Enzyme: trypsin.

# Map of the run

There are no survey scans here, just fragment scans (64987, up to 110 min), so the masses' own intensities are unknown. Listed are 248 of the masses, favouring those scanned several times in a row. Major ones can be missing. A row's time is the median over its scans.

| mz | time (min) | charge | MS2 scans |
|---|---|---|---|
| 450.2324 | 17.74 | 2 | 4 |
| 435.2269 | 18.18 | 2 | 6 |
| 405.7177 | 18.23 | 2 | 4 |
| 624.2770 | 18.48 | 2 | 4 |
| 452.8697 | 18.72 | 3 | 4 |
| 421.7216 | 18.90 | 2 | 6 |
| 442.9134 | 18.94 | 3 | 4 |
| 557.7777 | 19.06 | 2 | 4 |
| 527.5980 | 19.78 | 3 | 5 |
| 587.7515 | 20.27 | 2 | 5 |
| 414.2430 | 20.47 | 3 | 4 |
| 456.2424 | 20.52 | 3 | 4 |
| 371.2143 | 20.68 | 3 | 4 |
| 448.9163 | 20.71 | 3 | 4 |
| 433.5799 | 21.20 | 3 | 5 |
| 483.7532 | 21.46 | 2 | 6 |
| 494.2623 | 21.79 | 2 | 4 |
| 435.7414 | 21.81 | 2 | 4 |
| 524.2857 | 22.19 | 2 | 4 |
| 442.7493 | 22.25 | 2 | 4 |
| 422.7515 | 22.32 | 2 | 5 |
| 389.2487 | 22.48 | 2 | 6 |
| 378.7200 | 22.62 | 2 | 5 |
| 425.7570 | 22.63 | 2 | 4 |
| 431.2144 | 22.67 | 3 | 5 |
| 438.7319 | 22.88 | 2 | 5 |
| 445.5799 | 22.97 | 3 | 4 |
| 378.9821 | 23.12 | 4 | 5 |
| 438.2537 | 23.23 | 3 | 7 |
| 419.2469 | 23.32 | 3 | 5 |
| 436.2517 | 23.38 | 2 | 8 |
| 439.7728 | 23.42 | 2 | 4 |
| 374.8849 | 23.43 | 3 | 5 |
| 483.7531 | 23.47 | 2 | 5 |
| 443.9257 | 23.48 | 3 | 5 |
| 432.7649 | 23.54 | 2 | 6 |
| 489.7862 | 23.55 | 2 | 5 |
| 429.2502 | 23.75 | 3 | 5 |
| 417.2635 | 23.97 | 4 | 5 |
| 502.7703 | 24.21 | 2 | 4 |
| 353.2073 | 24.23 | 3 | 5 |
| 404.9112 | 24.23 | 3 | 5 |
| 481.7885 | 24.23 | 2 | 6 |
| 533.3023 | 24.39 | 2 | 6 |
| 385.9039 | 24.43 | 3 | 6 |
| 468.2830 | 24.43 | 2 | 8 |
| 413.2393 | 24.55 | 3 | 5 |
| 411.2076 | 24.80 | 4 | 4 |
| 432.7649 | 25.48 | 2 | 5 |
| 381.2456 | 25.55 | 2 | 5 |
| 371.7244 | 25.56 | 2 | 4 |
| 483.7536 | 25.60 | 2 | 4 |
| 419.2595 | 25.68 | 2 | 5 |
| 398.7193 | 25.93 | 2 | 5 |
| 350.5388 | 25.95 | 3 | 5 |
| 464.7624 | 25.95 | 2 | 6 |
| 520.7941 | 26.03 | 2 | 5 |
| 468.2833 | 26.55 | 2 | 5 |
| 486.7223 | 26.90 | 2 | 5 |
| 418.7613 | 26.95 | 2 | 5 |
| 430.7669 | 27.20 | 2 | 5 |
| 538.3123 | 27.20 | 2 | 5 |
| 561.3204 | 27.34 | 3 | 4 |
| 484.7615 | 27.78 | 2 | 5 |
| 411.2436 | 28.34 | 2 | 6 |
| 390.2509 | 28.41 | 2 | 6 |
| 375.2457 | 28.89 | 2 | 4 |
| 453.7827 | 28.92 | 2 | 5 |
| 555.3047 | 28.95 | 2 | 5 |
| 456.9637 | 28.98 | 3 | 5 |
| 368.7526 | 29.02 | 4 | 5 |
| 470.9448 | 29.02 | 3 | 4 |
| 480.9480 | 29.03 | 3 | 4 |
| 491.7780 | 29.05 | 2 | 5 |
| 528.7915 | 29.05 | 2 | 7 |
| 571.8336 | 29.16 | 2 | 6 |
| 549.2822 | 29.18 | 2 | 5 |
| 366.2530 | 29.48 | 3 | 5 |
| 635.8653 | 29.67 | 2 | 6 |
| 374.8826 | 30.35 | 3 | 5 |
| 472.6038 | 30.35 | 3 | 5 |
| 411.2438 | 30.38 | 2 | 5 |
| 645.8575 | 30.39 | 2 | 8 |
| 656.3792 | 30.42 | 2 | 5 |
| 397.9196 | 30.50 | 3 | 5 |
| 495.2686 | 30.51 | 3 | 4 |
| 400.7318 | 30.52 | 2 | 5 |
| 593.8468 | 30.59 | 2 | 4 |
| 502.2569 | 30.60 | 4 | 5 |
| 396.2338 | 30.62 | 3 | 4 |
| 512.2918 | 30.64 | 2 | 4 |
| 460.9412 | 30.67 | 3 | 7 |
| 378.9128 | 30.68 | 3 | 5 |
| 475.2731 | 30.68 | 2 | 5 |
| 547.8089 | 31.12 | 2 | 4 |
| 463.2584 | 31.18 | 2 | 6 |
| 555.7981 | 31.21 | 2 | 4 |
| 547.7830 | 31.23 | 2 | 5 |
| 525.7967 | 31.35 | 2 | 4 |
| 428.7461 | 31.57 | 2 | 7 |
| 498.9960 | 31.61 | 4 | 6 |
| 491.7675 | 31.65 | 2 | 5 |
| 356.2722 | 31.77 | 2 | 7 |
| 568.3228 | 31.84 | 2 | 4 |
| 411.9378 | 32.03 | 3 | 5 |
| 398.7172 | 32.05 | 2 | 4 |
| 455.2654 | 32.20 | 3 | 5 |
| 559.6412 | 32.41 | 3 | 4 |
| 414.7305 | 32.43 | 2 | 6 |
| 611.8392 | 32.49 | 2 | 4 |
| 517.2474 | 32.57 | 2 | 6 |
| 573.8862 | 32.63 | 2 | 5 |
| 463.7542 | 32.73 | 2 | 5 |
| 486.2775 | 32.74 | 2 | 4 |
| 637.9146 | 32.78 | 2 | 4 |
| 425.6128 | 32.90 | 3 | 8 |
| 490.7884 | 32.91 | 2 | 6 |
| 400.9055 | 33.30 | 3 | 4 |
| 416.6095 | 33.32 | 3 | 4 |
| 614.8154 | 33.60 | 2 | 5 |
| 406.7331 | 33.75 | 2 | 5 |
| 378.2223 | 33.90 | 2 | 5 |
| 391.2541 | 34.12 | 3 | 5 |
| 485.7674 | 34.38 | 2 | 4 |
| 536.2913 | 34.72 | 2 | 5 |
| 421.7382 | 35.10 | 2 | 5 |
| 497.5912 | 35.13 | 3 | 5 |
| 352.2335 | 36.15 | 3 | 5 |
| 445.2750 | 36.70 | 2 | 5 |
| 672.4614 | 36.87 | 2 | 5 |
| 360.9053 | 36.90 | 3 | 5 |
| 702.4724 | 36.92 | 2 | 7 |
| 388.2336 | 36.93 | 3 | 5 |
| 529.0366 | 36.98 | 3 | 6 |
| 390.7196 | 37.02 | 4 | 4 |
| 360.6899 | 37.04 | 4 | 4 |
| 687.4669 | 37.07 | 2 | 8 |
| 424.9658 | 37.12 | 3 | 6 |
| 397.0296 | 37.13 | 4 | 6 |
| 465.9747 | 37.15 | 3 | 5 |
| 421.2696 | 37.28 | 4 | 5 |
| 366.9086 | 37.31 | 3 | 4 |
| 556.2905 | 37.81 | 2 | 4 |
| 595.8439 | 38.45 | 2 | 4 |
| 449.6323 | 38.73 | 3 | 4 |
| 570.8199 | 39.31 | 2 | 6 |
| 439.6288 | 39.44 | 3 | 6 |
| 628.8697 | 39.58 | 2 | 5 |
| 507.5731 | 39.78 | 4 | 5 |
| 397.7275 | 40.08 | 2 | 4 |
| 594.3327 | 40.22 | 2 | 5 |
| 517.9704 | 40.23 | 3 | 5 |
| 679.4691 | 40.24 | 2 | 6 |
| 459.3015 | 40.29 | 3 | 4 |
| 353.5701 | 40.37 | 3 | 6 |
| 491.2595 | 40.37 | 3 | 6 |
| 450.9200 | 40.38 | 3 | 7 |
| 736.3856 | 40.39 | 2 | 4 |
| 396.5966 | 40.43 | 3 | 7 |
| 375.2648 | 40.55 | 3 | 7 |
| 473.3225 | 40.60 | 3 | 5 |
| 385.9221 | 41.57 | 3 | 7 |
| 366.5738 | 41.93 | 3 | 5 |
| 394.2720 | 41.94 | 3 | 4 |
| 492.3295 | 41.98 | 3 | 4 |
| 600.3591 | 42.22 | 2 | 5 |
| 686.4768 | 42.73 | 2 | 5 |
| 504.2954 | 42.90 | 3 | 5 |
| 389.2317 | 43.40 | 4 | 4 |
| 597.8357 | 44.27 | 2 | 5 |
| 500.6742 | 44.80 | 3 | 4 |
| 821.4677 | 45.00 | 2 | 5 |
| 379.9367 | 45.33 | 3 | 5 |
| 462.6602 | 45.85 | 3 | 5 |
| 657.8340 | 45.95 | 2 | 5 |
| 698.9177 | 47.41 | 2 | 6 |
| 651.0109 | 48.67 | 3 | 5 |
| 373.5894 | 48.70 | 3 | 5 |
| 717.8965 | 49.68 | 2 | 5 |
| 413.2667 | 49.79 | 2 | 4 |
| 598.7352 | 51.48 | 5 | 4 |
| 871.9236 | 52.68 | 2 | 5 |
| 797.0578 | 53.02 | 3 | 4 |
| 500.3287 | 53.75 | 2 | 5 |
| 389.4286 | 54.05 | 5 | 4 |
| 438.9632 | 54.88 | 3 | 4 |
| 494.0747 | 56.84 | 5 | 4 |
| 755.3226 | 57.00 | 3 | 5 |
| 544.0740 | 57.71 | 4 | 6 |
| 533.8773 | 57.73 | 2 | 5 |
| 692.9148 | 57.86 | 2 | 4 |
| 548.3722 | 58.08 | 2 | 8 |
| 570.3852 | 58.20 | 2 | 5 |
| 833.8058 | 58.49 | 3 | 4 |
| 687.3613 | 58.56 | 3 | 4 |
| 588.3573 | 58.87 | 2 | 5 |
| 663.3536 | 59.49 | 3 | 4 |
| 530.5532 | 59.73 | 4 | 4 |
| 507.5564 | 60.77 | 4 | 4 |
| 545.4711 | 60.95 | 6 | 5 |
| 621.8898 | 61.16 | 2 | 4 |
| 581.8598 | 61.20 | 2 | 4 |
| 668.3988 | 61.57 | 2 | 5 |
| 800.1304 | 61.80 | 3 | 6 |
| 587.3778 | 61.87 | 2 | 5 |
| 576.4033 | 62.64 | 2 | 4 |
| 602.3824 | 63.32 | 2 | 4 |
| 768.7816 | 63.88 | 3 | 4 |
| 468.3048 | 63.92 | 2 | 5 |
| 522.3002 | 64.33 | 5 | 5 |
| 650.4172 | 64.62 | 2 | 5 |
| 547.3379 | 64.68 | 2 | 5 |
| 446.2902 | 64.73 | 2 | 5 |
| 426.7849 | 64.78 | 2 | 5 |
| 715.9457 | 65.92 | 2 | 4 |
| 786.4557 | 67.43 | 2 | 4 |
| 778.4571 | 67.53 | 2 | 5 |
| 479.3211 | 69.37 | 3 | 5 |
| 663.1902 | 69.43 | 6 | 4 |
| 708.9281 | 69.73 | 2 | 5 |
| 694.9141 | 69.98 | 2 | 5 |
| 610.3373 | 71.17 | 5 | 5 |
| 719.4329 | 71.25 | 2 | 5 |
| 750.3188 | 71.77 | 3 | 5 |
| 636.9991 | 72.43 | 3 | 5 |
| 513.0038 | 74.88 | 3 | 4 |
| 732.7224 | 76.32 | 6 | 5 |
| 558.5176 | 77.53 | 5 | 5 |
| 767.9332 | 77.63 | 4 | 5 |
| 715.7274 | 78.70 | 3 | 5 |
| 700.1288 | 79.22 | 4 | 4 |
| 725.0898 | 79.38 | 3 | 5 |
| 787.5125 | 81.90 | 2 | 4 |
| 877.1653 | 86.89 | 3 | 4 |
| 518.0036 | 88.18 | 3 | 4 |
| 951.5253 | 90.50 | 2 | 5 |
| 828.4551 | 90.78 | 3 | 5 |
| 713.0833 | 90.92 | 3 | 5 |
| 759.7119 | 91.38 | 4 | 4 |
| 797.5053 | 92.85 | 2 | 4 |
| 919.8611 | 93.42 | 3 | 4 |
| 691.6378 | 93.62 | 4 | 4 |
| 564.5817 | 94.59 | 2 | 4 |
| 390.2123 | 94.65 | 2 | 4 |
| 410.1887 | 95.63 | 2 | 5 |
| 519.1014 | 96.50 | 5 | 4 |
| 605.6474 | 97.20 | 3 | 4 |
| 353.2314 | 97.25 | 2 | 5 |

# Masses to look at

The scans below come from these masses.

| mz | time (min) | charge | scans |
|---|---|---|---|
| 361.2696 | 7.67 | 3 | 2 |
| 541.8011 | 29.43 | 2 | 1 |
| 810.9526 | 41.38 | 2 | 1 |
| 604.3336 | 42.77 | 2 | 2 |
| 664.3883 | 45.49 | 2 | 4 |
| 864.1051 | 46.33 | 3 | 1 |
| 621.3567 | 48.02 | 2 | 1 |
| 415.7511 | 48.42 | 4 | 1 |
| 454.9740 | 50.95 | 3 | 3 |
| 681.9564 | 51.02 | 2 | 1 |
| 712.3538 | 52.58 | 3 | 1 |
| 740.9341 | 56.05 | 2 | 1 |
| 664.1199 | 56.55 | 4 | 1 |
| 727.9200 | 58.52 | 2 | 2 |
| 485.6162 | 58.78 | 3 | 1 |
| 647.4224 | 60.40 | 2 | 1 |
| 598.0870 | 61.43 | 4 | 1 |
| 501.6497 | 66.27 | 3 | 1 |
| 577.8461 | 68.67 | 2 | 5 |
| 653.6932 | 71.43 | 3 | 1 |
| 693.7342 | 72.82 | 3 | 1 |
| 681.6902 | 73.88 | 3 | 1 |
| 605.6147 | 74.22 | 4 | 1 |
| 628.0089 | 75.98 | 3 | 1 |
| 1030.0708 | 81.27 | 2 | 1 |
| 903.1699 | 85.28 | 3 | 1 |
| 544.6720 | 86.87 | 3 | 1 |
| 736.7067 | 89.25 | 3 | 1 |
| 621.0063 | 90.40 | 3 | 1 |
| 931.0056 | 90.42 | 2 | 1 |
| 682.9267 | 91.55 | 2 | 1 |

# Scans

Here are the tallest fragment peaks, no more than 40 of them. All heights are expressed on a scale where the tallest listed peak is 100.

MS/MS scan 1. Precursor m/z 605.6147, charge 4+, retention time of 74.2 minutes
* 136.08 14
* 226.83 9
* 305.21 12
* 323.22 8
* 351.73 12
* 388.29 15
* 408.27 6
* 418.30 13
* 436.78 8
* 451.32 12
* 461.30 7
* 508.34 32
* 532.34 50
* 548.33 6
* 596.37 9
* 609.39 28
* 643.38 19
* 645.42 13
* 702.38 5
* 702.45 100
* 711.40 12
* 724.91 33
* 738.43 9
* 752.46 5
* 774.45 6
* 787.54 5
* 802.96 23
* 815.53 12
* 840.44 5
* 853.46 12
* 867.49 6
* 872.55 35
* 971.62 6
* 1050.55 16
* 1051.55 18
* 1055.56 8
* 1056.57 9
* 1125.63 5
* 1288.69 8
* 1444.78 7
Fragment matches: 451.32 [y1+ +K(tmtpro)], 508.34 [y2+ +G], 609.39 [y3+ +T], 738.43 [y4+ +E], 853.46 [y5+ +D], 643.38 [y6++ +K(tmtpro)], 724.91 [y7++ +Y], 774.45 [y8++ +V], 802.96 [y9++ +G], 418.30 [b1+ +(tmtpro)-I], 532.34 [b2+ +N], 645.42 [b3+ +L], 702.45 [b4+ +G], 815.53 [b5+ +I], 872.55 [b6+ +G], 971.62 [b7+ +V], 787.54 [a5+], 548.33 [internal K(tmtpro)D], 596.37 [internal YK(tmtpro)], 711.40 [internal YK(tmtpro)D], 752.46 [internal GVYK(tmtpro)], 840.44 [internal YK(tmtpro)DE], 136.08 [imm(Y)], 305.21 [whole tag]
ID: (tmtpro)-INLGIGVYK(tmtpro)DETGK(tmtpro) (99%)

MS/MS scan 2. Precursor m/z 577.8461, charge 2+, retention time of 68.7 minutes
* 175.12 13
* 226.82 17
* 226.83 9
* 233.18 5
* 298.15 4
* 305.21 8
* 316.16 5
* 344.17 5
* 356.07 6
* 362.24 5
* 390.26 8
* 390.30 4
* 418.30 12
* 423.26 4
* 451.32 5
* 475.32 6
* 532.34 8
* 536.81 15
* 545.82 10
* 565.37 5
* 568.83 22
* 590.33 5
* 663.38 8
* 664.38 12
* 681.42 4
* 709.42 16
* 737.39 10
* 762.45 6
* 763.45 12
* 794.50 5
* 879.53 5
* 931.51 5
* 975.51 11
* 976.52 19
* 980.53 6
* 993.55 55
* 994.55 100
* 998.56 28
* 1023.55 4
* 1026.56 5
Fragment matches: 175.12 [y1+ +R], 590.33 [y6+], 737.39 [y7+ +F], 418.30 [b1+ +(tmtpro)-L], 565.37 [b2+ +F], 709.42 [b4+ +GS], 879.53 [b6+ +IG], 316.16 [y3-NH3+], 390.30 [a1+], 305.21 [whole tag]
ID: (tmtpro)-LFGSIGTR (99%)

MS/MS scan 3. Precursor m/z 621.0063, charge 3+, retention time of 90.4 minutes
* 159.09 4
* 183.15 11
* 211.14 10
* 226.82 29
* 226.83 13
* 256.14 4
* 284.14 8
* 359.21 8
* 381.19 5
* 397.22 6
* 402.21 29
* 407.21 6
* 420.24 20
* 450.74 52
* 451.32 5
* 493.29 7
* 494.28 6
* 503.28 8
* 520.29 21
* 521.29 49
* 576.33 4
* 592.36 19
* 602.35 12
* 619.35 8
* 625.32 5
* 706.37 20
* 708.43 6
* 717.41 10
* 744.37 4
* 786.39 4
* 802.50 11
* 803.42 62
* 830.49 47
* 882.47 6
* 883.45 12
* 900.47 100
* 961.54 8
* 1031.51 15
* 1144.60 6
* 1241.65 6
Fragment matches: 407.21 [y3+ +MTR], 520.29 [y4+ +L], 706.37 [y5+ +W], 803.42 [y6+ +P], 402.21 [y6++], 900.47 [y7+ +P], 450.74 [y7++], 1031.51 [y8+ +M], 1144.60 [y9+ +L], 1241.65 [y10+ +P], 420.24 [b1+ +(tmtpro)-D], 521.29 [b2+ +T], 717.41 [b4+ +VP], 830.49 [b5+ +L], 961.54 [b6+ +M], 786.39 [y6-NH3+], 882.47 [y7-H2O+], 883.45 [y7-NH3+], 503.28 [b2-H2O+], 602.35 [b3-H2O+], 493.29 [a2+], 592.36 [a3+], 802.50 [a5+], 183.15 [internal PL-CO], 211.14 [internal PL], 256.14 [internal PW-CO], 284.14 [internal PW], 381.19 [internal PPW], 397.22 [internal PWL], 494.28 [internal PPWL], 625.32 [internal PPWLM], 159.09 [imm(W)]
ID: (tmtpro)-DTVPLMPPWLMTR (99%)

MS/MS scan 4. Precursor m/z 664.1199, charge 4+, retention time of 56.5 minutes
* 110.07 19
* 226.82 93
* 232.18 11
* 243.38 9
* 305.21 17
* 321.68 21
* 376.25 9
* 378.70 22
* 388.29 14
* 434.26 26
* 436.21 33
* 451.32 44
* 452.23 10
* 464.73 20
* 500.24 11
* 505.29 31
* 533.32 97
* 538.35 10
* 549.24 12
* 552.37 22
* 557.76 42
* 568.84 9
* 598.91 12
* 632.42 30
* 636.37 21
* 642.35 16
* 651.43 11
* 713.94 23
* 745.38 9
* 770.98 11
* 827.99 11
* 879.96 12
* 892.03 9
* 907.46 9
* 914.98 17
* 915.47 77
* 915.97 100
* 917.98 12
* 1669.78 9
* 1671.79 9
Fragment matches: 451.32 [y1+ +K(tmtpro)], 552.37 [y2+ +T], 651.43 [y3+ +V], 598.91 [y5++ +LK(tmtpro)], 713.94 [y7++ +DD], 827.99 [y9++ +DI], 892.03 [y11++ +GA], 376.25 [b1+ +(tmtpro)-A], 505.29 [b2+ +E], 642.35 [b3+ +H], 321.68 [b3++], 378.70 [b4++ +N], 436.21 [b5++ +D], 464.73 [b6++ +G], 500.24 [b7++ +A], 557.76 [b8++ +D], 549.24 [b8-NH3++], 110.07 [imm(H)], 305.21 [whole tag]
ID: (tmtpro)-AEHNDGADIDDLK(tmtpro)VTK(tmtpro) (99%)

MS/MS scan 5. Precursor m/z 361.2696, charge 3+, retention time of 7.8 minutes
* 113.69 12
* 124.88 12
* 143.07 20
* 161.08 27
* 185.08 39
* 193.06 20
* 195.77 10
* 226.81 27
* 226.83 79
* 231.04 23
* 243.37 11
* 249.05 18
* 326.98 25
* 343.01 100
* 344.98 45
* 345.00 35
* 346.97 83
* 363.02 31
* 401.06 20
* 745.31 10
Fragment matches: none
ID: no reliable match

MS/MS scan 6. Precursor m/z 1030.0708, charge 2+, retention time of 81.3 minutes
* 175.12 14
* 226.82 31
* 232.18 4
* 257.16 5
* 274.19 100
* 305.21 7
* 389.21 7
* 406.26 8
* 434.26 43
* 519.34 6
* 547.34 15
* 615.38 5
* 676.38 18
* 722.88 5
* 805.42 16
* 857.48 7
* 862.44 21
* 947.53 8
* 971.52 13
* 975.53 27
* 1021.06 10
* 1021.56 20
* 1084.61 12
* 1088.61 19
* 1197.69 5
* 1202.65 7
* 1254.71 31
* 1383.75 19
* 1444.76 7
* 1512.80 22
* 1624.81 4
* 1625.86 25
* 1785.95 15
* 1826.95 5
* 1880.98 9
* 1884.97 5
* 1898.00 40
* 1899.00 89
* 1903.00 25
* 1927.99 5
Fragment matches: 175.12 [y1+ +R], 274.19 [y2+ +V], 389.21 [y3+ +D], 615.38 [y5+ +IL], 857.48 [y7+ +NQ], 971.52 [y8+ +N], 1084.61 [y9+ +I], 1197.69 [y10+ +L], 1254.71 [y11+ +G], 1383.75 [y12+ +E], 1512.80 [y13+ +E], 434.26 [b1+ +(tmtpro)-E], 547.34 [b2+ +I], 676.38 [b3+ +E], 805.42 [b4+ +E], 862.44 [b5+ +G], 975.53 [b6+ +L], 1088.61 [b7+ +I], 1202.65 [b8+ +N], 1444.76 [b10+ +NQ], 1785.95 [b13+ +ILD], 257.16 [y2-NH3+], 406.26 [a1+], 519.34 [a2+], 947.53 [a6+], 1021.06 [p-H2O++], 1021.56 [p-NH3++], 305.21 [whole tag]
ID: (tmtpro)-EIEEGLINNQILDVR (99%)

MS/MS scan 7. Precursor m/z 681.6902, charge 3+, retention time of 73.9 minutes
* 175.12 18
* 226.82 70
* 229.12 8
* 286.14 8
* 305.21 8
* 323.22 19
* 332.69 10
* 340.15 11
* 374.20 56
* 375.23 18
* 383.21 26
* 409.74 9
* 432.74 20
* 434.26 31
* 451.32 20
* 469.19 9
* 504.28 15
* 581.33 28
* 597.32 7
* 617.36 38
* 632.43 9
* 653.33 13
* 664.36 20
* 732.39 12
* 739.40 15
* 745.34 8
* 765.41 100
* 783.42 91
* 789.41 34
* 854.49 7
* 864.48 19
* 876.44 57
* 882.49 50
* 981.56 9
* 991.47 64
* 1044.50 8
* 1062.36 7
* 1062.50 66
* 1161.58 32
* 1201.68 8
Fragment matches: 175.12 [y1+ +R], 375.23 [y3+ +SI], 504.28 [y4+ +E], 617.36 [y5+ +I], 732.39 [y6+ +D], 789.41 [y7+ +G], 876.44 [y8+ +S], 991.47 [y9+ +D], 1062.50 [y10+ +A], 1161.58 [y11+ +V], 434.26 [b1+ +(tmtpro)-Q(deam)], 581.33 [b2+ +F], 783.42 [b4+ +TT], 882.49 [b5+ +V], 981.56 [b6+ +V], 1044.50 [y10-H2O+], 664.36 [b3-H2O+], 765.41 [b4-H2O+], 864.48 [b5-H2O+], 854.49 [a5+], 229.12 [internal DI], 286.14 [internal VAD], 305.21 [whole tag]
ID: (tmtpro)-Q(deam)FTTVVADSGDIESIR (99%)

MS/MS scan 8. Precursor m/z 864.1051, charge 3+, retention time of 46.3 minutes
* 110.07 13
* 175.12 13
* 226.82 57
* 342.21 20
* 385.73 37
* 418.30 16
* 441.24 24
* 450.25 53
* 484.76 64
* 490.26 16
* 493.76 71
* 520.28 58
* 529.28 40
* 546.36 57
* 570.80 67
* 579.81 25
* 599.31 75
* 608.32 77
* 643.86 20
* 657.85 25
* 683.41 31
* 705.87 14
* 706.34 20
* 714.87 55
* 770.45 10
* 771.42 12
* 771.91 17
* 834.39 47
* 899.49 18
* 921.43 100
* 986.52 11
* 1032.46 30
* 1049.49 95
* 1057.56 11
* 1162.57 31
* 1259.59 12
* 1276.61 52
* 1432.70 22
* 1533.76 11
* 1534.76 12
Fragment matches: 175.12 [y1+ +R], 490.26 [y4+ +ESV], 706.34 [y6+ +SE], 834.39 [y8+ +GA], 921.43 [y9+ +S], 1049.49 [y10+ +Q], 1162.57 [y11+ +I], 1276.61 [y12+ +N], 1432.70 [y14+ +GV], 1533.76 [y15+ +T], 418.30 [b1+ +(tmtpro)-L], 546.36 [b2+ +Q], 683.41 [b3+ +H], 342.21 [b3++], 770.45 [b4+ +S], 385.73 [b4++], 899.49 [b5+ +E], 450.25 [b5++], 986.52 [b6+ +S], 493.76 [b6++], 1057.56 [b7+ +A], 529.28 [b7++], 579.81 [b8++ +T], 608.32 [b9++ +G], 657.85 [b10++ +V], 714.87 [b11++ +N], 771.42 [b12++ +I], 1032.46 [y10-NH3+], 1259.59 [y12-NH3+], 441.24 [b5-H2O++], 484.76 [b6-H2O++], 520.28 [b7-H2O++], 570.80 [b8-H2O++], 599.31 [b9-H2O++], 705.87 [b11-H2O++], 110.07 [imm(H)], 1534.76 [y15+ M+1]
ID: (tmtpro)-LQHSESATGVNIQSGASEESVR (99%)

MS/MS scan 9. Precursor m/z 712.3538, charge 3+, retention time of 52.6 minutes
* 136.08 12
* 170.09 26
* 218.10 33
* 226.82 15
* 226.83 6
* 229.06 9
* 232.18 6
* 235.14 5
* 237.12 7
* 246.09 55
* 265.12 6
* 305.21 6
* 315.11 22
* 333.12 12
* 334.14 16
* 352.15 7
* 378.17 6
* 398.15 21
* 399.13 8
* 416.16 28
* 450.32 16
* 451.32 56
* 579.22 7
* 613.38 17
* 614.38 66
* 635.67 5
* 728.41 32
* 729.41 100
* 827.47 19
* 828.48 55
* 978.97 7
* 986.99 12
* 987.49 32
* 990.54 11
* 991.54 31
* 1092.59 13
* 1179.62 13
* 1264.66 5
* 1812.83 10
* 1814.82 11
Fragment matches: none
ID: no reliable match

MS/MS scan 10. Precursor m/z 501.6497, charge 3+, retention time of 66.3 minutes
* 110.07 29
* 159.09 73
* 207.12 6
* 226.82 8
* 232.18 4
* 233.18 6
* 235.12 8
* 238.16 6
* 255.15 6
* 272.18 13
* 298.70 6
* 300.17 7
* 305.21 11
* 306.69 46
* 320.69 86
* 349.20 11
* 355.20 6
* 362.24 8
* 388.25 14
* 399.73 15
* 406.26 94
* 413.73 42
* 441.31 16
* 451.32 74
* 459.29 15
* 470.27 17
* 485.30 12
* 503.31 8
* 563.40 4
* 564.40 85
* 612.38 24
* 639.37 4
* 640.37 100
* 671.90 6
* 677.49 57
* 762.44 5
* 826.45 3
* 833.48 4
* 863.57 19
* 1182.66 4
Fragment matches: 451.32 [y1+ +K(tmtpro)], 564.40 [y2+ +I], 677.49 [y3+ +L], 863.57 [y4+ +W], 406.26 [b1+ +(tmtpro)-T], 503.31 [b2+ +P], 640.37 [b3+ +H], 320.69 [b3++], 826.45 [b4+ +W], 413.73 [b4++], 470.27 [b5++ +L], 485.30 [b2-H2O+], 612.38 [a3+], 207.12 [internal PH-CO], 235.12 [internal PH], 272.18 [internal WL-CO], 300.17 [internal WL], 110.07 [imm(H)], 159.09 [imm(W)], 305.21 [whole tag]
ID: (tmtpro)-TPHWLIK(tmtpro) (99%)

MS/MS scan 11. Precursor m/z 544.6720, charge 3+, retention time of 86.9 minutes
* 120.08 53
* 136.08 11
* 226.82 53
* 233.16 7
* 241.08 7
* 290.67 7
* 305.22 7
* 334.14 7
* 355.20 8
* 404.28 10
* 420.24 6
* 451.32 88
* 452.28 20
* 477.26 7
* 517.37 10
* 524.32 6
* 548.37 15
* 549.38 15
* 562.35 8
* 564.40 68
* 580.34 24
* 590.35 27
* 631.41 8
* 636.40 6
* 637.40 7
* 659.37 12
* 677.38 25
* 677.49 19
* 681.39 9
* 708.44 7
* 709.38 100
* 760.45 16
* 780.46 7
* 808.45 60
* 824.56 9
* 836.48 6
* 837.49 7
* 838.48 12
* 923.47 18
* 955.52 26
Fragment matches: 451.32 [y1+ +K(tmtpro)], 564.40 [y2+ +L], 677.49 [y3+ +I], 824.56 [y4+ +F], 452.28 [b1+ +(tmtpro)-F], 580.34 [b2+ +Q], 709.38 [b3+ +E], 808.45 [b4+ +V], 955.52 [b5+ +F], 681.39 [a3+], 780.46 [a4+], 120.08 [imm(F)], 305.22 [whole tag]
ID: (tmtpro)-FQEVFILK(tmtpro) (99%)

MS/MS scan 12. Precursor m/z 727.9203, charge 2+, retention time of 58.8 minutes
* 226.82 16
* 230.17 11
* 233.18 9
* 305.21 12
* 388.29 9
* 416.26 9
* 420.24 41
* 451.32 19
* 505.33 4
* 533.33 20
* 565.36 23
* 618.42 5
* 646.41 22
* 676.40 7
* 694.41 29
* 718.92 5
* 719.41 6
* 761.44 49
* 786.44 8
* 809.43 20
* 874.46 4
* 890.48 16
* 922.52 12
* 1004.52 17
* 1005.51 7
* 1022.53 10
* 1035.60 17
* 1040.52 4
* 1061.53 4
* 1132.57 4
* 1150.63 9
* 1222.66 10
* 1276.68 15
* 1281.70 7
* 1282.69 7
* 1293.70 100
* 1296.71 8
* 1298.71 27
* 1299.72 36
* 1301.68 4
Fragment matches: 451.32 [y1+ +K(tmtpro)], 565.36 [y2+ +N], 694.41 [y3+ +E], 809.43 [y4+ +D], 922.52 [y5+ +L], 1035.60 [y6+ +L], 420.24 [b1+ +(tmtpro)-D], 533.33 [b2+ +L], 646.41 [b3+ +L], 761.44 [b4+ +D], 890.48 [b5+ +E], 1004.52 [b6+ +N], 676.40 [y3-H2O+], 505.33 [a2+], 618.42 [a3+], 718.92 [p-H2O++], 719.41 [p-NH3++], 305.21 [whole tag]
ID: (tmtpro)-DLLDENK(tmtpro) (99%)

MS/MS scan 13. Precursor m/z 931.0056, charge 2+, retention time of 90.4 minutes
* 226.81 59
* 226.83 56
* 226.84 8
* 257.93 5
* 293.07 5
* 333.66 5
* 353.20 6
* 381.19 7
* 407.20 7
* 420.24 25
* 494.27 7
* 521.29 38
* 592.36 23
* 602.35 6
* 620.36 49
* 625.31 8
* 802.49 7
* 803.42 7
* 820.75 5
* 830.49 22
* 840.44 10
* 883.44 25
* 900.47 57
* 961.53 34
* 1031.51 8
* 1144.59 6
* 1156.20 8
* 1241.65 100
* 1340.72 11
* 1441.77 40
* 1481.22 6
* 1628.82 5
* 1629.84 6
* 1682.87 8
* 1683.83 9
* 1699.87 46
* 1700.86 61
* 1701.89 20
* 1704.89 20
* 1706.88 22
Same neutral mass as scan 3, in a different charge state and at about the same time. The peaks in common include scan 3's b5+, b6+, y3+, y6+, y7+, y8+, y9+ and y10+.
Fragment matches: 407.20 [y3+ +MTR], 803.42 [y6+ +PWL], 900.47 [y7+ +P], 1031.51 [y8+ +M], 1144.59 [y9+ +L], 1241.65 [y10+ +P], 1340.72 [y11+ +V], 1441.77 [y12+ +T], 420.24 [b1+ +(tmtpro)-D], 521.29 [b2+ +T], 620.36 [b3+ +V], 830.49 [b5+ +PL], 961.53 [b6+ +M], 883.44 [y7-NH3+], 602.35 [b3-H2O+], 592.36 [a3+], 802.49 [a5+], 381.19 [internal PPW], 494.27 [internal PPWL], 625.31 [internal PPWLM]
ID: (tmtpro)-DTVPLMPPWLMTR (99%)

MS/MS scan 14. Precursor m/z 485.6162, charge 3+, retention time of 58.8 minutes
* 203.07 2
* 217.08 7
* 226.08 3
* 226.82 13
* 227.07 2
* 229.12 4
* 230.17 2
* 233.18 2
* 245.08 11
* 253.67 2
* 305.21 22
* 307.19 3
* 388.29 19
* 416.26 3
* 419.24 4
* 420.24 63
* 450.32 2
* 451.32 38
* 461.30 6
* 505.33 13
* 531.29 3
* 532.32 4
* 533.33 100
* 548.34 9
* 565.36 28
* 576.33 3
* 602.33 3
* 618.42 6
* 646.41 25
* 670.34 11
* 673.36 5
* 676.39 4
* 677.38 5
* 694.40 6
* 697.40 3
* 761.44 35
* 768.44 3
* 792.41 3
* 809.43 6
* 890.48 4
Same neutral mass as scan 12, at another charge and at about the same time. The peaks in common include scan 12's b2+, b3+, b4+, b5+, y1+, y2+, y3+ and y4+.
Fragment matches: 451.32 [y1+ +K(tmtpro)], 565.36 [y2+ +N], 694.40 [y3+ +E], 809.43 [y4+ +D], 420.24 [b1+ +(tmtpro)-D], 533.33 [b2+ +L], 646.41 [b3+ +L], 761.44 [b4+ +D], 890.48 [b5+ +E], 548.34 [y2-NH3+], 676.39 [y3-H2O+], 677.38 [y3-NH3+], 792.41 [y4-NH3+], 505.33 [a2+], 618.42 [a3+], 217.08 [internal DE-CO], 227.07 [internal DE-H2O], 229.12 [internal LD], 245.08 [internal DE], 305.21 [whole tag]
ID: (tmtpro)-DLLDENK(tmtpro) (99%)

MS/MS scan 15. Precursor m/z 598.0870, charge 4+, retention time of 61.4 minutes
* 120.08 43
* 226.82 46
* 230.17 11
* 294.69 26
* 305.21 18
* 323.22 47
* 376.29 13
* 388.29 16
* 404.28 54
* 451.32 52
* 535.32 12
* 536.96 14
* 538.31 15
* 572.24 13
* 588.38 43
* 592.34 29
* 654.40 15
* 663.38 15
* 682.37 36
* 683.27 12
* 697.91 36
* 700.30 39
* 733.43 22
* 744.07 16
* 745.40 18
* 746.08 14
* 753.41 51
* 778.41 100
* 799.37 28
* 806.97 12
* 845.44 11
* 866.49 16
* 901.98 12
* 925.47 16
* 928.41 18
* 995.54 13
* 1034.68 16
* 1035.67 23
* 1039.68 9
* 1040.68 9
Fragment matches: none
ID: unidentified

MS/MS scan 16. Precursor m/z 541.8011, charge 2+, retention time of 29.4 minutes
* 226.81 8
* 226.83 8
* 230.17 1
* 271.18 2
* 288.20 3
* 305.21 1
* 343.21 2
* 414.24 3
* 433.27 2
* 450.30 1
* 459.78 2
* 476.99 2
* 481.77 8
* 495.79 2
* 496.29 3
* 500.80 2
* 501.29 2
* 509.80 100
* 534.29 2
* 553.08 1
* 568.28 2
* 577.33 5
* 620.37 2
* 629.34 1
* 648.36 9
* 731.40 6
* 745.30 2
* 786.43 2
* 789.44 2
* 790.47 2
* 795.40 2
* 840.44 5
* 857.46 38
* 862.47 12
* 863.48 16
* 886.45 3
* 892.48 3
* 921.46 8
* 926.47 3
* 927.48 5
Fragment matches: 288.20 [y2+ +IR], 433.27 [b2+ +(tmtpro)-GA], 577.33 [b4+ +SG], 648.36 [b5+ +A], 795.40 [b6+ +M(ox)], 271.18 [y2-NH3+], 731.40 [b6-CH4SO+], 620.37 [a5+], 509.80 [p-CH4SO++], 305.21 [whole tag]
ID: (tmtpro)-GASGAM(ox)IR (90%)

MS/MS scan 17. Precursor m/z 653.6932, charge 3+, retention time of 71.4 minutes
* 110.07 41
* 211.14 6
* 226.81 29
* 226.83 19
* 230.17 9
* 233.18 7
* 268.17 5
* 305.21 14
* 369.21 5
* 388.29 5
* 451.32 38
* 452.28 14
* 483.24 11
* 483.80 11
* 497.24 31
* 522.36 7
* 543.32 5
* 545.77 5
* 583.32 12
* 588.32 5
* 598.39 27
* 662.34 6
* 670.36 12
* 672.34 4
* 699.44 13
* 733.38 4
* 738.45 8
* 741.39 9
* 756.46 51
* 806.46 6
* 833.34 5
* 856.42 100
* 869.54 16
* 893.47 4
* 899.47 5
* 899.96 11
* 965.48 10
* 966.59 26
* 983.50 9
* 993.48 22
Fragment matches: 451.32 [y1+ +K(tmtpro)], 598.39 [y2+ +F], 699.44 [y3+ +T], 756.46 [y4+ +G], 869.54 [y5+ +L], 966.59 [y6+ +P], 483.80 [y6++], 452.28 [b1+ +(tmtpro)-F], 583.32 [b2+ +M], 670.36 [b3+ +S], 741.39 [b4+ +A], 856.42 [b5+ +D], 993.48 [b6+ +H], 497.24 [b6++], 545.77 [b7++ +P], 738.45 [y4-H2O+], 543.32 [y7-H2O++], 672.34 [b10-H2O++], 965.48 [a6+], 211.14 [internal PL], 268.17 [internal PLG], 369.21 [internal PLGT], 110.07 [imm(H)], 305.21 [whole tag]
ID: (tmtpro)-FMSADHPLGTFK(tmtpro) (99%)

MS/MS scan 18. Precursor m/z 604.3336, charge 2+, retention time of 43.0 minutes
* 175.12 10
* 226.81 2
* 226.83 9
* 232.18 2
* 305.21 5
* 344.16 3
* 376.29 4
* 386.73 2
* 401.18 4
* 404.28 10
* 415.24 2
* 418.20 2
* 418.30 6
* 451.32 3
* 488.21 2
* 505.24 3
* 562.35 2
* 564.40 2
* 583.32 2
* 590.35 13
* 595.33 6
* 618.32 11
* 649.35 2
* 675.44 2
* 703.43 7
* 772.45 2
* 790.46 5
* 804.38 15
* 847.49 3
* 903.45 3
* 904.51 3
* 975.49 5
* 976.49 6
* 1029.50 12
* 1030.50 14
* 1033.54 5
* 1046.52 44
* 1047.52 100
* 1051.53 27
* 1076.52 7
Fragment matches: 175.12 [y1+ +R], 418.20 [y4+ +GGE], 505.24 [y5+ +S], 618.32 [y6+ +L], 804.38 [y8+ +GE], 404.28 [b1+ +(tmtpro)-V], 590.35 [b3+ +GE], 703.43 [b4+ +L], 790.46 [b5+ +S], 847.49 [b6+ +G], 904.51 [b7+ +G], 344.16 [y3-NH3+], 401.18 [y4-NH3+], 488.21 [y5-NH3+], 772.45 [b5-H2O+], 376.29 [a1+], 562.35 [a3+], 675.44 [a4+], 595.33 [p-H2O++], 305.21 [whole tag]
ID: (tmtpro)-VGELSGGER (99%)

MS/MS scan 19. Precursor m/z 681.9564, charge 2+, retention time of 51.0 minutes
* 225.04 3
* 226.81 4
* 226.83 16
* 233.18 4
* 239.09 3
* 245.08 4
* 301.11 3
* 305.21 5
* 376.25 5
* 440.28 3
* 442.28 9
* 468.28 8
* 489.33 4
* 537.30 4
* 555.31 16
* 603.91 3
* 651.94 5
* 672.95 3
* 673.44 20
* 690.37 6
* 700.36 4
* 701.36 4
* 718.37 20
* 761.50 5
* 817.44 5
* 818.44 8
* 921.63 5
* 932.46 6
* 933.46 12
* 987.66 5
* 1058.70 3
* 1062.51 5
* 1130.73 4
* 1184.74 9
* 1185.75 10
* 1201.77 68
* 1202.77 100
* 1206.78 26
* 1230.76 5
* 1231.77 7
Fragment matches: 442.28 [y4+], 987.66 [y6+ +LK(tmtpro)], 376.25 [b1+ +(tmtpro)-A], 489.33 [b2+ +L], 921.63 [b3+ +K(tmtpro)], 672.95 [p-H2O++], 673.44 [p-NH3++], 305.21 [whole tag]
ID: (tmtpro)-ALK(tmtpro)PLGR (85%)

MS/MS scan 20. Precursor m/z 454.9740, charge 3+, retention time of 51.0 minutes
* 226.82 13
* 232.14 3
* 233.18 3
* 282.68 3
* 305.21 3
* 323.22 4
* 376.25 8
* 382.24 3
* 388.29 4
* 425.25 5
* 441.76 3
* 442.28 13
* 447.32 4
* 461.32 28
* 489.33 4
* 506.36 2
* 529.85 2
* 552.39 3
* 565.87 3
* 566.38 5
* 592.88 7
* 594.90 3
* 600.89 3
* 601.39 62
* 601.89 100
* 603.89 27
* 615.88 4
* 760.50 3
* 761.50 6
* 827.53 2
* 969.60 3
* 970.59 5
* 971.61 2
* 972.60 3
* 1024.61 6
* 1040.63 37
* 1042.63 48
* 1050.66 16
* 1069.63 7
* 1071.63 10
The same neutral mass as scan 19, at another charge and at about the same time. The peaks in common include that scan's b1+, b2+ and y4+.
Fragment matches: 232.14 [y2+ +GR], 442.28 [y4+ +PL], 376.25 [b1+ +(tmtpro)-A], 489.33 [b2+ +L], 461.32 [b3++ +K(tmtpro)], 594.90 [b6++ +PLG], 425.25 [y4-NH3+], 305.21 [whole tag]
ID: (tmtpro)-ALK(tmtpro)PLGR (90%)

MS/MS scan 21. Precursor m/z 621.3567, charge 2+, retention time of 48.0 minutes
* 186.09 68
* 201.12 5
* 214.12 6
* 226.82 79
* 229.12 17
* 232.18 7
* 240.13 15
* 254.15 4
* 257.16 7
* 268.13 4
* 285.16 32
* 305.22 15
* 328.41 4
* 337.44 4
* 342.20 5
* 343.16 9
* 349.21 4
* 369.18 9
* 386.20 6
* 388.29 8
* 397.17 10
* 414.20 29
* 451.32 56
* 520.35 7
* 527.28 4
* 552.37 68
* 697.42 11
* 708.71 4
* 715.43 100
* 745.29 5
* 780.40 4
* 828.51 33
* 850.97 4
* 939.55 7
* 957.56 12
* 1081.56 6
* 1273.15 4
Fragment matches: 451.32 [y1+ +K(tmtpro)], 552.37 [y2+ +T], 715.43 [y3+ +Y], 828.51 [y4+ +I], 957.56 [y5+ +E], 186.09 [b2+ +AN], 285.16 [b3+ +V], 414.20 [b4+ +E], 527.28 [b5+ +I], 697.42 [y3-H2O+], 939.55 [y5-H2O+], 268.13 [b3-NH3+], 397.17 [b4-NH3+], 257.16 [a3+], 386.20 [a4+], 201.12 [internal VE-CO], 214.12 [internal NV], 229.12 [internal VE], 342.20 [internal VEI], 343.16 [internal NVE], 305.22 [whole tag]
ID: ANVEIYTK(tmtpro) (99%)

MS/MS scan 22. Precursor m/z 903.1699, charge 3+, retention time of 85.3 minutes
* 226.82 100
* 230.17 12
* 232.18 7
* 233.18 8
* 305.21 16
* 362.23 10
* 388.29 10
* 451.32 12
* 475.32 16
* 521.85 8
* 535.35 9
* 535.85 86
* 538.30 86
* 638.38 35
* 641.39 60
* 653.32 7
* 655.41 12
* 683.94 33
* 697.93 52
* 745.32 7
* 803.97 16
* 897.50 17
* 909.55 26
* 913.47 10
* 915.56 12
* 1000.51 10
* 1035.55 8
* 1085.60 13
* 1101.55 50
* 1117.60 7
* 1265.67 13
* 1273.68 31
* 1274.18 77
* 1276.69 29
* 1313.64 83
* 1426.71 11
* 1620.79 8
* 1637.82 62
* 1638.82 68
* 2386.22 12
Fragment matches: 538.30 [y4+], 653.32 [y5+ +D], 913.47 [y7+ +FL], 1000.51 [y8+ +S], 1101.55 [y9+ +T], 1313.64 [y11+ +PD], 1426.71 [y12+ +L], 1637.82 [y14+ +PN], 362.23 [b1+ +(tmtpro)-G], 475.32 [b2+ +L], 638.38 [b3+ +Y], 535.85 [b4++ +K(tmtpro)], 641.39 [b6++ +PN], 697.93 [b7++ +L], 803.97 [b9++ +PD], 1085.60 [b14++], 1620.79 [y14-NH3+], 897.50 [p-NH3+++], 305.21 [whole tag], 1638.82 [y14+ M+1]
ID: (tmtpro)-GLYK(tmtpro)PNLPDTSFLDYVTR (99%)

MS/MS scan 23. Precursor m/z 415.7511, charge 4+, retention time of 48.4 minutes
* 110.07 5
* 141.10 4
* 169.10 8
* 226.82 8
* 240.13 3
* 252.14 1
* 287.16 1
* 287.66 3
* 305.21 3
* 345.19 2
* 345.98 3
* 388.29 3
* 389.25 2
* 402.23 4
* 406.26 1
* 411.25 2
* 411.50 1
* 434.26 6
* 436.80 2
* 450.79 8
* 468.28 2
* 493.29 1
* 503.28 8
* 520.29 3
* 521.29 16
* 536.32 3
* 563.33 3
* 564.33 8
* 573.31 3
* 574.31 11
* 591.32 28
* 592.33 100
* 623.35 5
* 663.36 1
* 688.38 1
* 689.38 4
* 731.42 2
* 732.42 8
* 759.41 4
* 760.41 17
Fragment matches: 389.25 [y3+ +TLR], 536.32 [y4+ +F], 623.35 [y5+ +S], 760.41 [y6+ +H], 468.28 [b1+ +(tmtpro)-Y], 450.79 [b2++ +K(tmtpro)], 411.25 [p-H2O++++], 411.50 [p-NH3++++], 110.07 [imm(H)], 305.21 [whole tag]
ID: (tmtpro)-YK(tmtpro)HSFTLR (90%)

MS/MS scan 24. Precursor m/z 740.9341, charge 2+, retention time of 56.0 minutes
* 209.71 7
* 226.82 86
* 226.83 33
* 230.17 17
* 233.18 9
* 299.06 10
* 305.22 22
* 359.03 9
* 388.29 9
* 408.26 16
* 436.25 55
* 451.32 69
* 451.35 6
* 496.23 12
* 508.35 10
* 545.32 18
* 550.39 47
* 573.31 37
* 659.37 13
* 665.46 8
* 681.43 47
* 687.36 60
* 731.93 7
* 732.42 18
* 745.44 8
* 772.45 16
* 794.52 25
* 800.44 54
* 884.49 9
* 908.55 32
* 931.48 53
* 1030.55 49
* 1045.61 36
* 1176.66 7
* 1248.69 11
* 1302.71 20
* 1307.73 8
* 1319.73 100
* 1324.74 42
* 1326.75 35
Fragment matches: 451.32 [y1+ +K(tmtpro)], 550.39 [y2+ +V], 681.43 [y3+ +M], 794.52 [y4+ +L], 908.55 [y5+ +N], 1045.61 [y6+ +H], 436.25 [b1+ +(tmtpro)-M], 573.31 [b2+ +H], 687.36 [b3+ +N], 800.44 [b4+ +L], 931.48 [b5+ +M], 1030.55 [b6+ +V], 408.26 [a1+], 545.32 [a2+], 659.37 [a3+], 731.93 [p-H2O++], 732.42 [p-NH3++], 496.23 [internal HNLM], 305.22 [whole tag]
ID: (tmtpro)-MHNLMVK(tmtpro) (99%)

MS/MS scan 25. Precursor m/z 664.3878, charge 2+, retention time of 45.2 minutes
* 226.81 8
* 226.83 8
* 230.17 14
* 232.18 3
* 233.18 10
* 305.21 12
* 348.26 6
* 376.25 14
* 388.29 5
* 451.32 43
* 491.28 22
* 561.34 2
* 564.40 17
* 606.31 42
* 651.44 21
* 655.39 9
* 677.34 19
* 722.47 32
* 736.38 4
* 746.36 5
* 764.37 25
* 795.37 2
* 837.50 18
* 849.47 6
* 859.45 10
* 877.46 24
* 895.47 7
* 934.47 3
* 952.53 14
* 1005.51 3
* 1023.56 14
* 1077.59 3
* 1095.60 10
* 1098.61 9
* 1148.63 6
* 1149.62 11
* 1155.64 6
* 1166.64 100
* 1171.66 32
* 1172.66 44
Fragment matches: 451.32 [y1+ +K(tmtpro)], 564.40 [y2+ +L], 651.44 [y3+ +S], 722.47 [y4+ +A], 837.50 [y5+ +D], 952.53 [y6+ +D], 376.25 [b1+ +(tmtpro)-A], 491.28 [b2+ +D], 606.31 [b3+ +D], 677.34 [b4+ +A], 764.37 [b5+ +S], 877.46 [b6+ +L], 746.36 [b5-H2O+], 859.45 [b6-H2O+], 348.26 [a1+], 736.38 [a5+], 849.47 [a6+], 655.39 [p-H2O++], 305.21 [whole tag]
ID: (tmtpro)-ADDASLK(tmtpro) (99%)

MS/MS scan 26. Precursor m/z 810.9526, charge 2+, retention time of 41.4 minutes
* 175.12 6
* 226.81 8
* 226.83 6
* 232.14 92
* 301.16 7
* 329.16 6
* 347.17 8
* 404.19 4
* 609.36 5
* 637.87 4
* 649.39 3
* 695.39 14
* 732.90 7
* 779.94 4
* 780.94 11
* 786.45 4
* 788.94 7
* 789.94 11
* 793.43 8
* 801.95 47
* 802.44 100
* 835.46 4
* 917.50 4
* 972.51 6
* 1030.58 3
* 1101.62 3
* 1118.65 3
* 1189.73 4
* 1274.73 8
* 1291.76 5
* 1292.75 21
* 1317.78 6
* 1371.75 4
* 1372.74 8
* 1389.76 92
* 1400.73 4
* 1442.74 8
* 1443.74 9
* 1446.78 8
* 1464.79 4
Fragment matches: 175.12 [y1+ +R], 232.14 [y2+ +G], 347.17 [y3+ +N(deam)], 404.19 [y4+ +G], 786.45 [y8+], 972.51 [y10+ +GE], 649.39 [b3+ +(tmtpro)-STR], 835.46 [b5+ +GE], 1118.65 [b8+ +VLA], 609.36 [b9++ +V], 1274.73 [b10+ +G], 637.87 [b10++], 1389.76 [b11+ +N(deam)], 695.39 [b11++], 1446.78 [b12+ +G], 329.16 [y3-H2O+], 917.50 [b6-NH3+], 1030.58 [b7-NH3+], 1101.62 [b8-NH3+], 1371.75 [b11-H2O+], 1372.74 [b11-NH3+], 801.95 [p-H2O++], 802.44 [p-NH3++]
ID: (tmtpro)-STRGEVLAVGN(deam)GR (99%)

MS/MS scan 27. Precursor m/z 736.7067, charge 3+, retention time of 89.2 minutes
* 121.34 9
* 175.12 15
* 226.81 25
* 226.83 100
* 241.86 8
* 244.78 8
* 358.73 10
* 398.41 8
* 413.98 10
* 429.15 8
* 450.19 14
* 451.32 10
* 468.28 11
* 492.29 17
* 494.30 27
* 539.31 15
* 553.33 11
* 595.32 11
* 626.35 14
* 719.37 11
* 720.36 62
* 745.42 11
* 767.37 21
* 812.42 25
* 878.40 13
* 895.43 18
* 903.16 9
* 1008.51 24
Fragment matches: 175.12 [y1+ +R], 595.32 [y5+], 767.37 [y7+ +GD], 895.43 [y8+ +Q], 1008.51 [y9+ +L], 468.28 [b1+ +(tmtpro)-Y], 539.31 [b2+ +A], 626.35 [b3+ +S], 812.42 [b4+ +W], 878.40 [y8-NH3+]
ID: (tmtpro)-YASWMGSILQGDLGYSR (99%)

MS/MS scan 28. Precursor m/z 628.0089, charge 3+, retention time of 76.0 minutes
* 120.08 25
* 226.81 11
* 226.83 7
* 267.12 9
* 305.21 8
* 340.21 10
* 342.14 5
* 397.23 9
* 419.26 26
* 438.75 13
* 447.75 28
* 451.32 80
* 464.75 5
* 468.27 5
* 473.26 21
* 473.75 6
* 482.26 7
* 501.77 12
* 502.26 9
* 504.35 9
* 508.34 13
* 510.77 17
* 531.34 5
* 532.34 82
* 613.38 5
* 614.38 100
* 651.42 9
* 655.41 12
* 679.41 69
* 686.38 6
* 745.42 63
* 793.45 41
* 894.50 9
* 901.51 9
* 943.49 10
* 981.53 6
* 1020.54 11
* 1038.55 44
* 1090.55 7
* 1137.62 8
Fragment matches: 451.32 [y1+ +K(tmtpro)], 508.34 [y2+ +G], 655.41 [y3+ +F], 468.27 [b1+ +(tmtpro)-Y], 686.38 [b3+ +FA], 943.49 [b6+ +AGE], 1090.55 [b7+ +F], 120.08 [imm(F)], 305.21 [whole tag]
ID: (tmtpro)-YFAAGEFHFGK(tmtpro) (99%)
Further peaks fit a co-eluting peptide: (tmtpro)-NLFNTSGVMYK(tmtpro), 3+, precursor 628.02. Ions: 532.34 [b2+], 614.38 [y2+], 679.41 [b3+], 745.42 [y3+], 793.45 [b4+], 894.50 [b5+], 901.51 [y5+], 981.53 [b6+], 1038.55 [b7+], 1137.62 [b8+]

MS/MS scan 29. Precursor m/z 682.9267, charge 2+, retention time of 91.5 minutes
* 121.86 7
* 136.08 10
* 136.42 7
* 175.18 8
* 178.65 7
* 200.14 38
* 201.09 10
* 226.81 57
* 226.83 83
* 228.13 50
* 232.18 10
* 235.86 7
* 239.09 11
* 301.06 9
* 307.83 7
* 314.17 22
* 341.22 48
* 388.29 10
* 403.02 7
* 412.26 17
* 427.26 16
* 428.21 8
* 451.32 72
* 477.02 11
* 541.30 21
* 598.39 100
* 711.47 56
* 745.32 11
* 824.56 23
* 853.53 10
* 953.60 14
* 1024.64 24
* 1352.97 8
Fragment matches: 451.32 [y1+ +K(tmtpro)], 598.39 [y2+ +F], 711.47 [y3+ +L], 824.56 [y4+ +L], 953.60 [y5+ +E], 1024.64 [y6+ +A], 228.13 [b2+ +NL], 341.22 [b3+ +I], 412.26 [b4+ +A], 541.30 [b5+ +E], 200.14 [a2+], 201.09 [internal AE], 314.17 [internal IAE], 427.26 [internal LIAE]
ID: NLIAELLFK(tmtpro) (99%)

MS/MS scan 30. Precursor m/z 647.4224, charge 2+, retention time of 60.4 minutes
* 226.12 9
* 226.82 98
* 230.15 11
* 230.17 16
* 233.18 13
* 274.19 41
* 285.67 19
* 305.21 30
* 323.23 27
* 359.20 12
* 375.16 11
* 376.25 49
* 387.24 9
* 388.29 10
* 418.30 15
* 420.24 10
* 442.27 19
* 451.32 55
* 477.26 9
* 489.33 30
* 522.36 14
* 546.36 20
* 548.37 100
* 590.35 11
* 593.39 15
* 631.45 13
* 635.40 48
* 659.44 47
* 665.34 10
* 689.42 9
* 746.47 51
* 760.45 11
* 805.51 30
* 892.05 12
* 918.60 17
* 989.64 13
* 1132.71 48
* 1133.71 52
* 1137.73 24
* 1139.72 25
Fragment matches: 451.32 [y1+ +K(tmtpro)], 548.37 [y2+ +P], 635.40 [y3+ +S], 805.51 [y5+ +GL], 918.60 [y6+ +L], 376.25 [b1+ +(tmtpro)-A], 489.33 [b2+ +L], 546.36 [b3+ +G], 659.44 [b4+ +L], 746.47 [b5+ +S], 631.45 [a4+], 305.21 [whole tag]
ID: (tmtpro)-ALGLSPK(tmtpro) (99%)

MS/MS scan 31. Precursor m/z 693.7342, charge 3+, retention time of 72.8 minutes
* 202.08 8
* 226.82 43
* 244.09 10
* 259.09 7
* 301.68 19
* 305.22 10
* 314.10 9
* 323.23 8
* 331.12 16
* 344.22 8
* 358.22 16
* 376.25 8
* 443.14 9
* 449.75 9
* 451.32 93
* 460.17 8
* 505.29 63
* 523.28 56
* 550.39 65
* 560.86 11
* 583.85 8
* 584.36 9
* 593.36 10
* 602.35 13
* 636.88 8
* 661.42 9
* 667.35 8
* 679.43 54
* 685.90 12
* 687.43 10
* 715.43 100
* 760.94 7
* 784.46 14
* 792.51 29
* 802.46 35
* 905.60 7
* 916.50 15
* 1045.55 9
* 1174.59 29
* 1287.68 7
Fragment matches: 451.32 [y1+ +K(tmtpro)], 550.39 [y2+ +V], 679.43 [y3+ +E], 792.51 [y4+ +L], 905.60 [y5+ +L], 376.25 [b1+ +(tmtpro)-A], 505.29 [b2+ +Q(deam)], 602.35 [b3+ +P], 715.43 [b4+ +I], 802.46 [b5+ +S], 916.50 [b6+ +N], 1045.55 [b7+ +E], 1174.59 [b8+ +E], 1287.68 [b9+ +L], 661.42 [y3-H2O+], 784.46 [b5-H2O+], 687.43 [a4+], 202.08 [internal SN], 244.09 [internal NE], 259.09 [internal EE], 331.12 [internal SNE], 460.17 [internal SNEE], 305.22 [whole tag]
ID: (tmtpro)-AQ(deam)PISNEELLEVK(tmtpro) (99%)

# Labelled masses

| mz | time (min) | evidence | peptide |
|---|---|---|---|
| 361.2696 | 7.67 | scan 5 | unassigned |
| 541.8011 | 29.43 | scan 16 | (tmtpro)-GASGAM(ox)IR |
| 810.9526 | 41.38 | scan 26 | (tmtpro)-STRGEVLAVGN(deam)GR |
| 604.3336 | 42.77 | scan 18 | (tmtpro)-VGELSGGER |
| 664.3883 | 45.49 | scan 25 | (tmtpro)-ADDASLK(tmtpro) |
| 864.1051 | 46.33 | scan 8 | (tmtpro)-LQHSESATGVNIQSGASEESVR |
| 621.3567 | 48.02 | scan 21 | ANVEIYTK(tmtpro) |
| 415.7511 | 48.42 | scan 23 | (tmtpro)-YK(tmtpro)HSFTLR |
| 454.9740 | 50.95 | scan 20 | (tmtpro)-ALK(tmtpro)PLGR |
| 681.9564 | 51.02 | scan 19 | (tmtpro)-ALK(tmtpro)PLGR |
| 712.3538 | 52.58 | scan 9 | unassigned |
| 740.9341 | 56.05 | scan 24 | (tmtpro)-MHNLMVK(tmtpro) |
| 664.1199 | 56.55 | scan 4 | (tmtpro)-AEHNDGADIDDLK(tmtpro)VTK(tmtpro) |
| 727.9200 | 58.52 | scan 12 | (tmtpro)-DLLDENK(tmtpro) |
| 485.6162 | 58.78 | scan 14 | (tmtpro)-DLLDENK(tmtpro) |
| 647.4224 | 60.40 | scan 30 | (tmtpro)-ALGLSPK(tmtpro) |
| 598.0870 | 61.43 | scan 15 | unassigned |
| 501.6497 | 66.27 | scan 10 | (tmtpro)-TPHWLIK(tmtpro) |
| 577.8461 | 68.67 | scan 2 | (tmtpro)-LFGSIGTR |
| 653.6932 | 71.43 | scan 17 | (tmtpro)-FMSADHPLGTFK(tmtpro) |
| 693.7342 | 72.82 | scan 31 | (tmtpro)-AQ(deam)PISNEELLEVK(tmtpro) |
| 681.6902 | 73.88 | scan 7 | (tmtpro)-Q(deam)FTTVVADSGDIESIR |
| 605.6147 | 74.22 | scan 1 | (tmtpro)-INLGIGVYK(tmtpro)DETGK(tmtpro) |
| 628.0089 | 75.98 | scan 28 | (tmtpro)-YFAAGEFHFGK(tmtpro) |
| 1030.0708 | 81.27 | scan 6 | (tmtpro)-EIEEGLINNQILDVR |
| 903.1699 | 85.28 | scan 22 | (tmtpro)-GLYK(tmtpro)PNLPDTSFLDYVTR |
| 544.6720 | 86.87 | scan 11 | (tmtpro)-FQEVFILK(tmtpro) |
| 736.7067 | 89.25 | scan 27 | (tmtpro)-YASWMGSILQGDLGYSR |
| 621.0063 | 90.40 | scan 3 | (tmtpro)-DTVPLMPPWLMTR |
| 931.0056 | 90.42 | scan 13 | (tmtpro)-DTVPLMPPWLMTR |
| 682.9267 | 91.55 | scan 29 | NLIAELLFK(tmtpro) |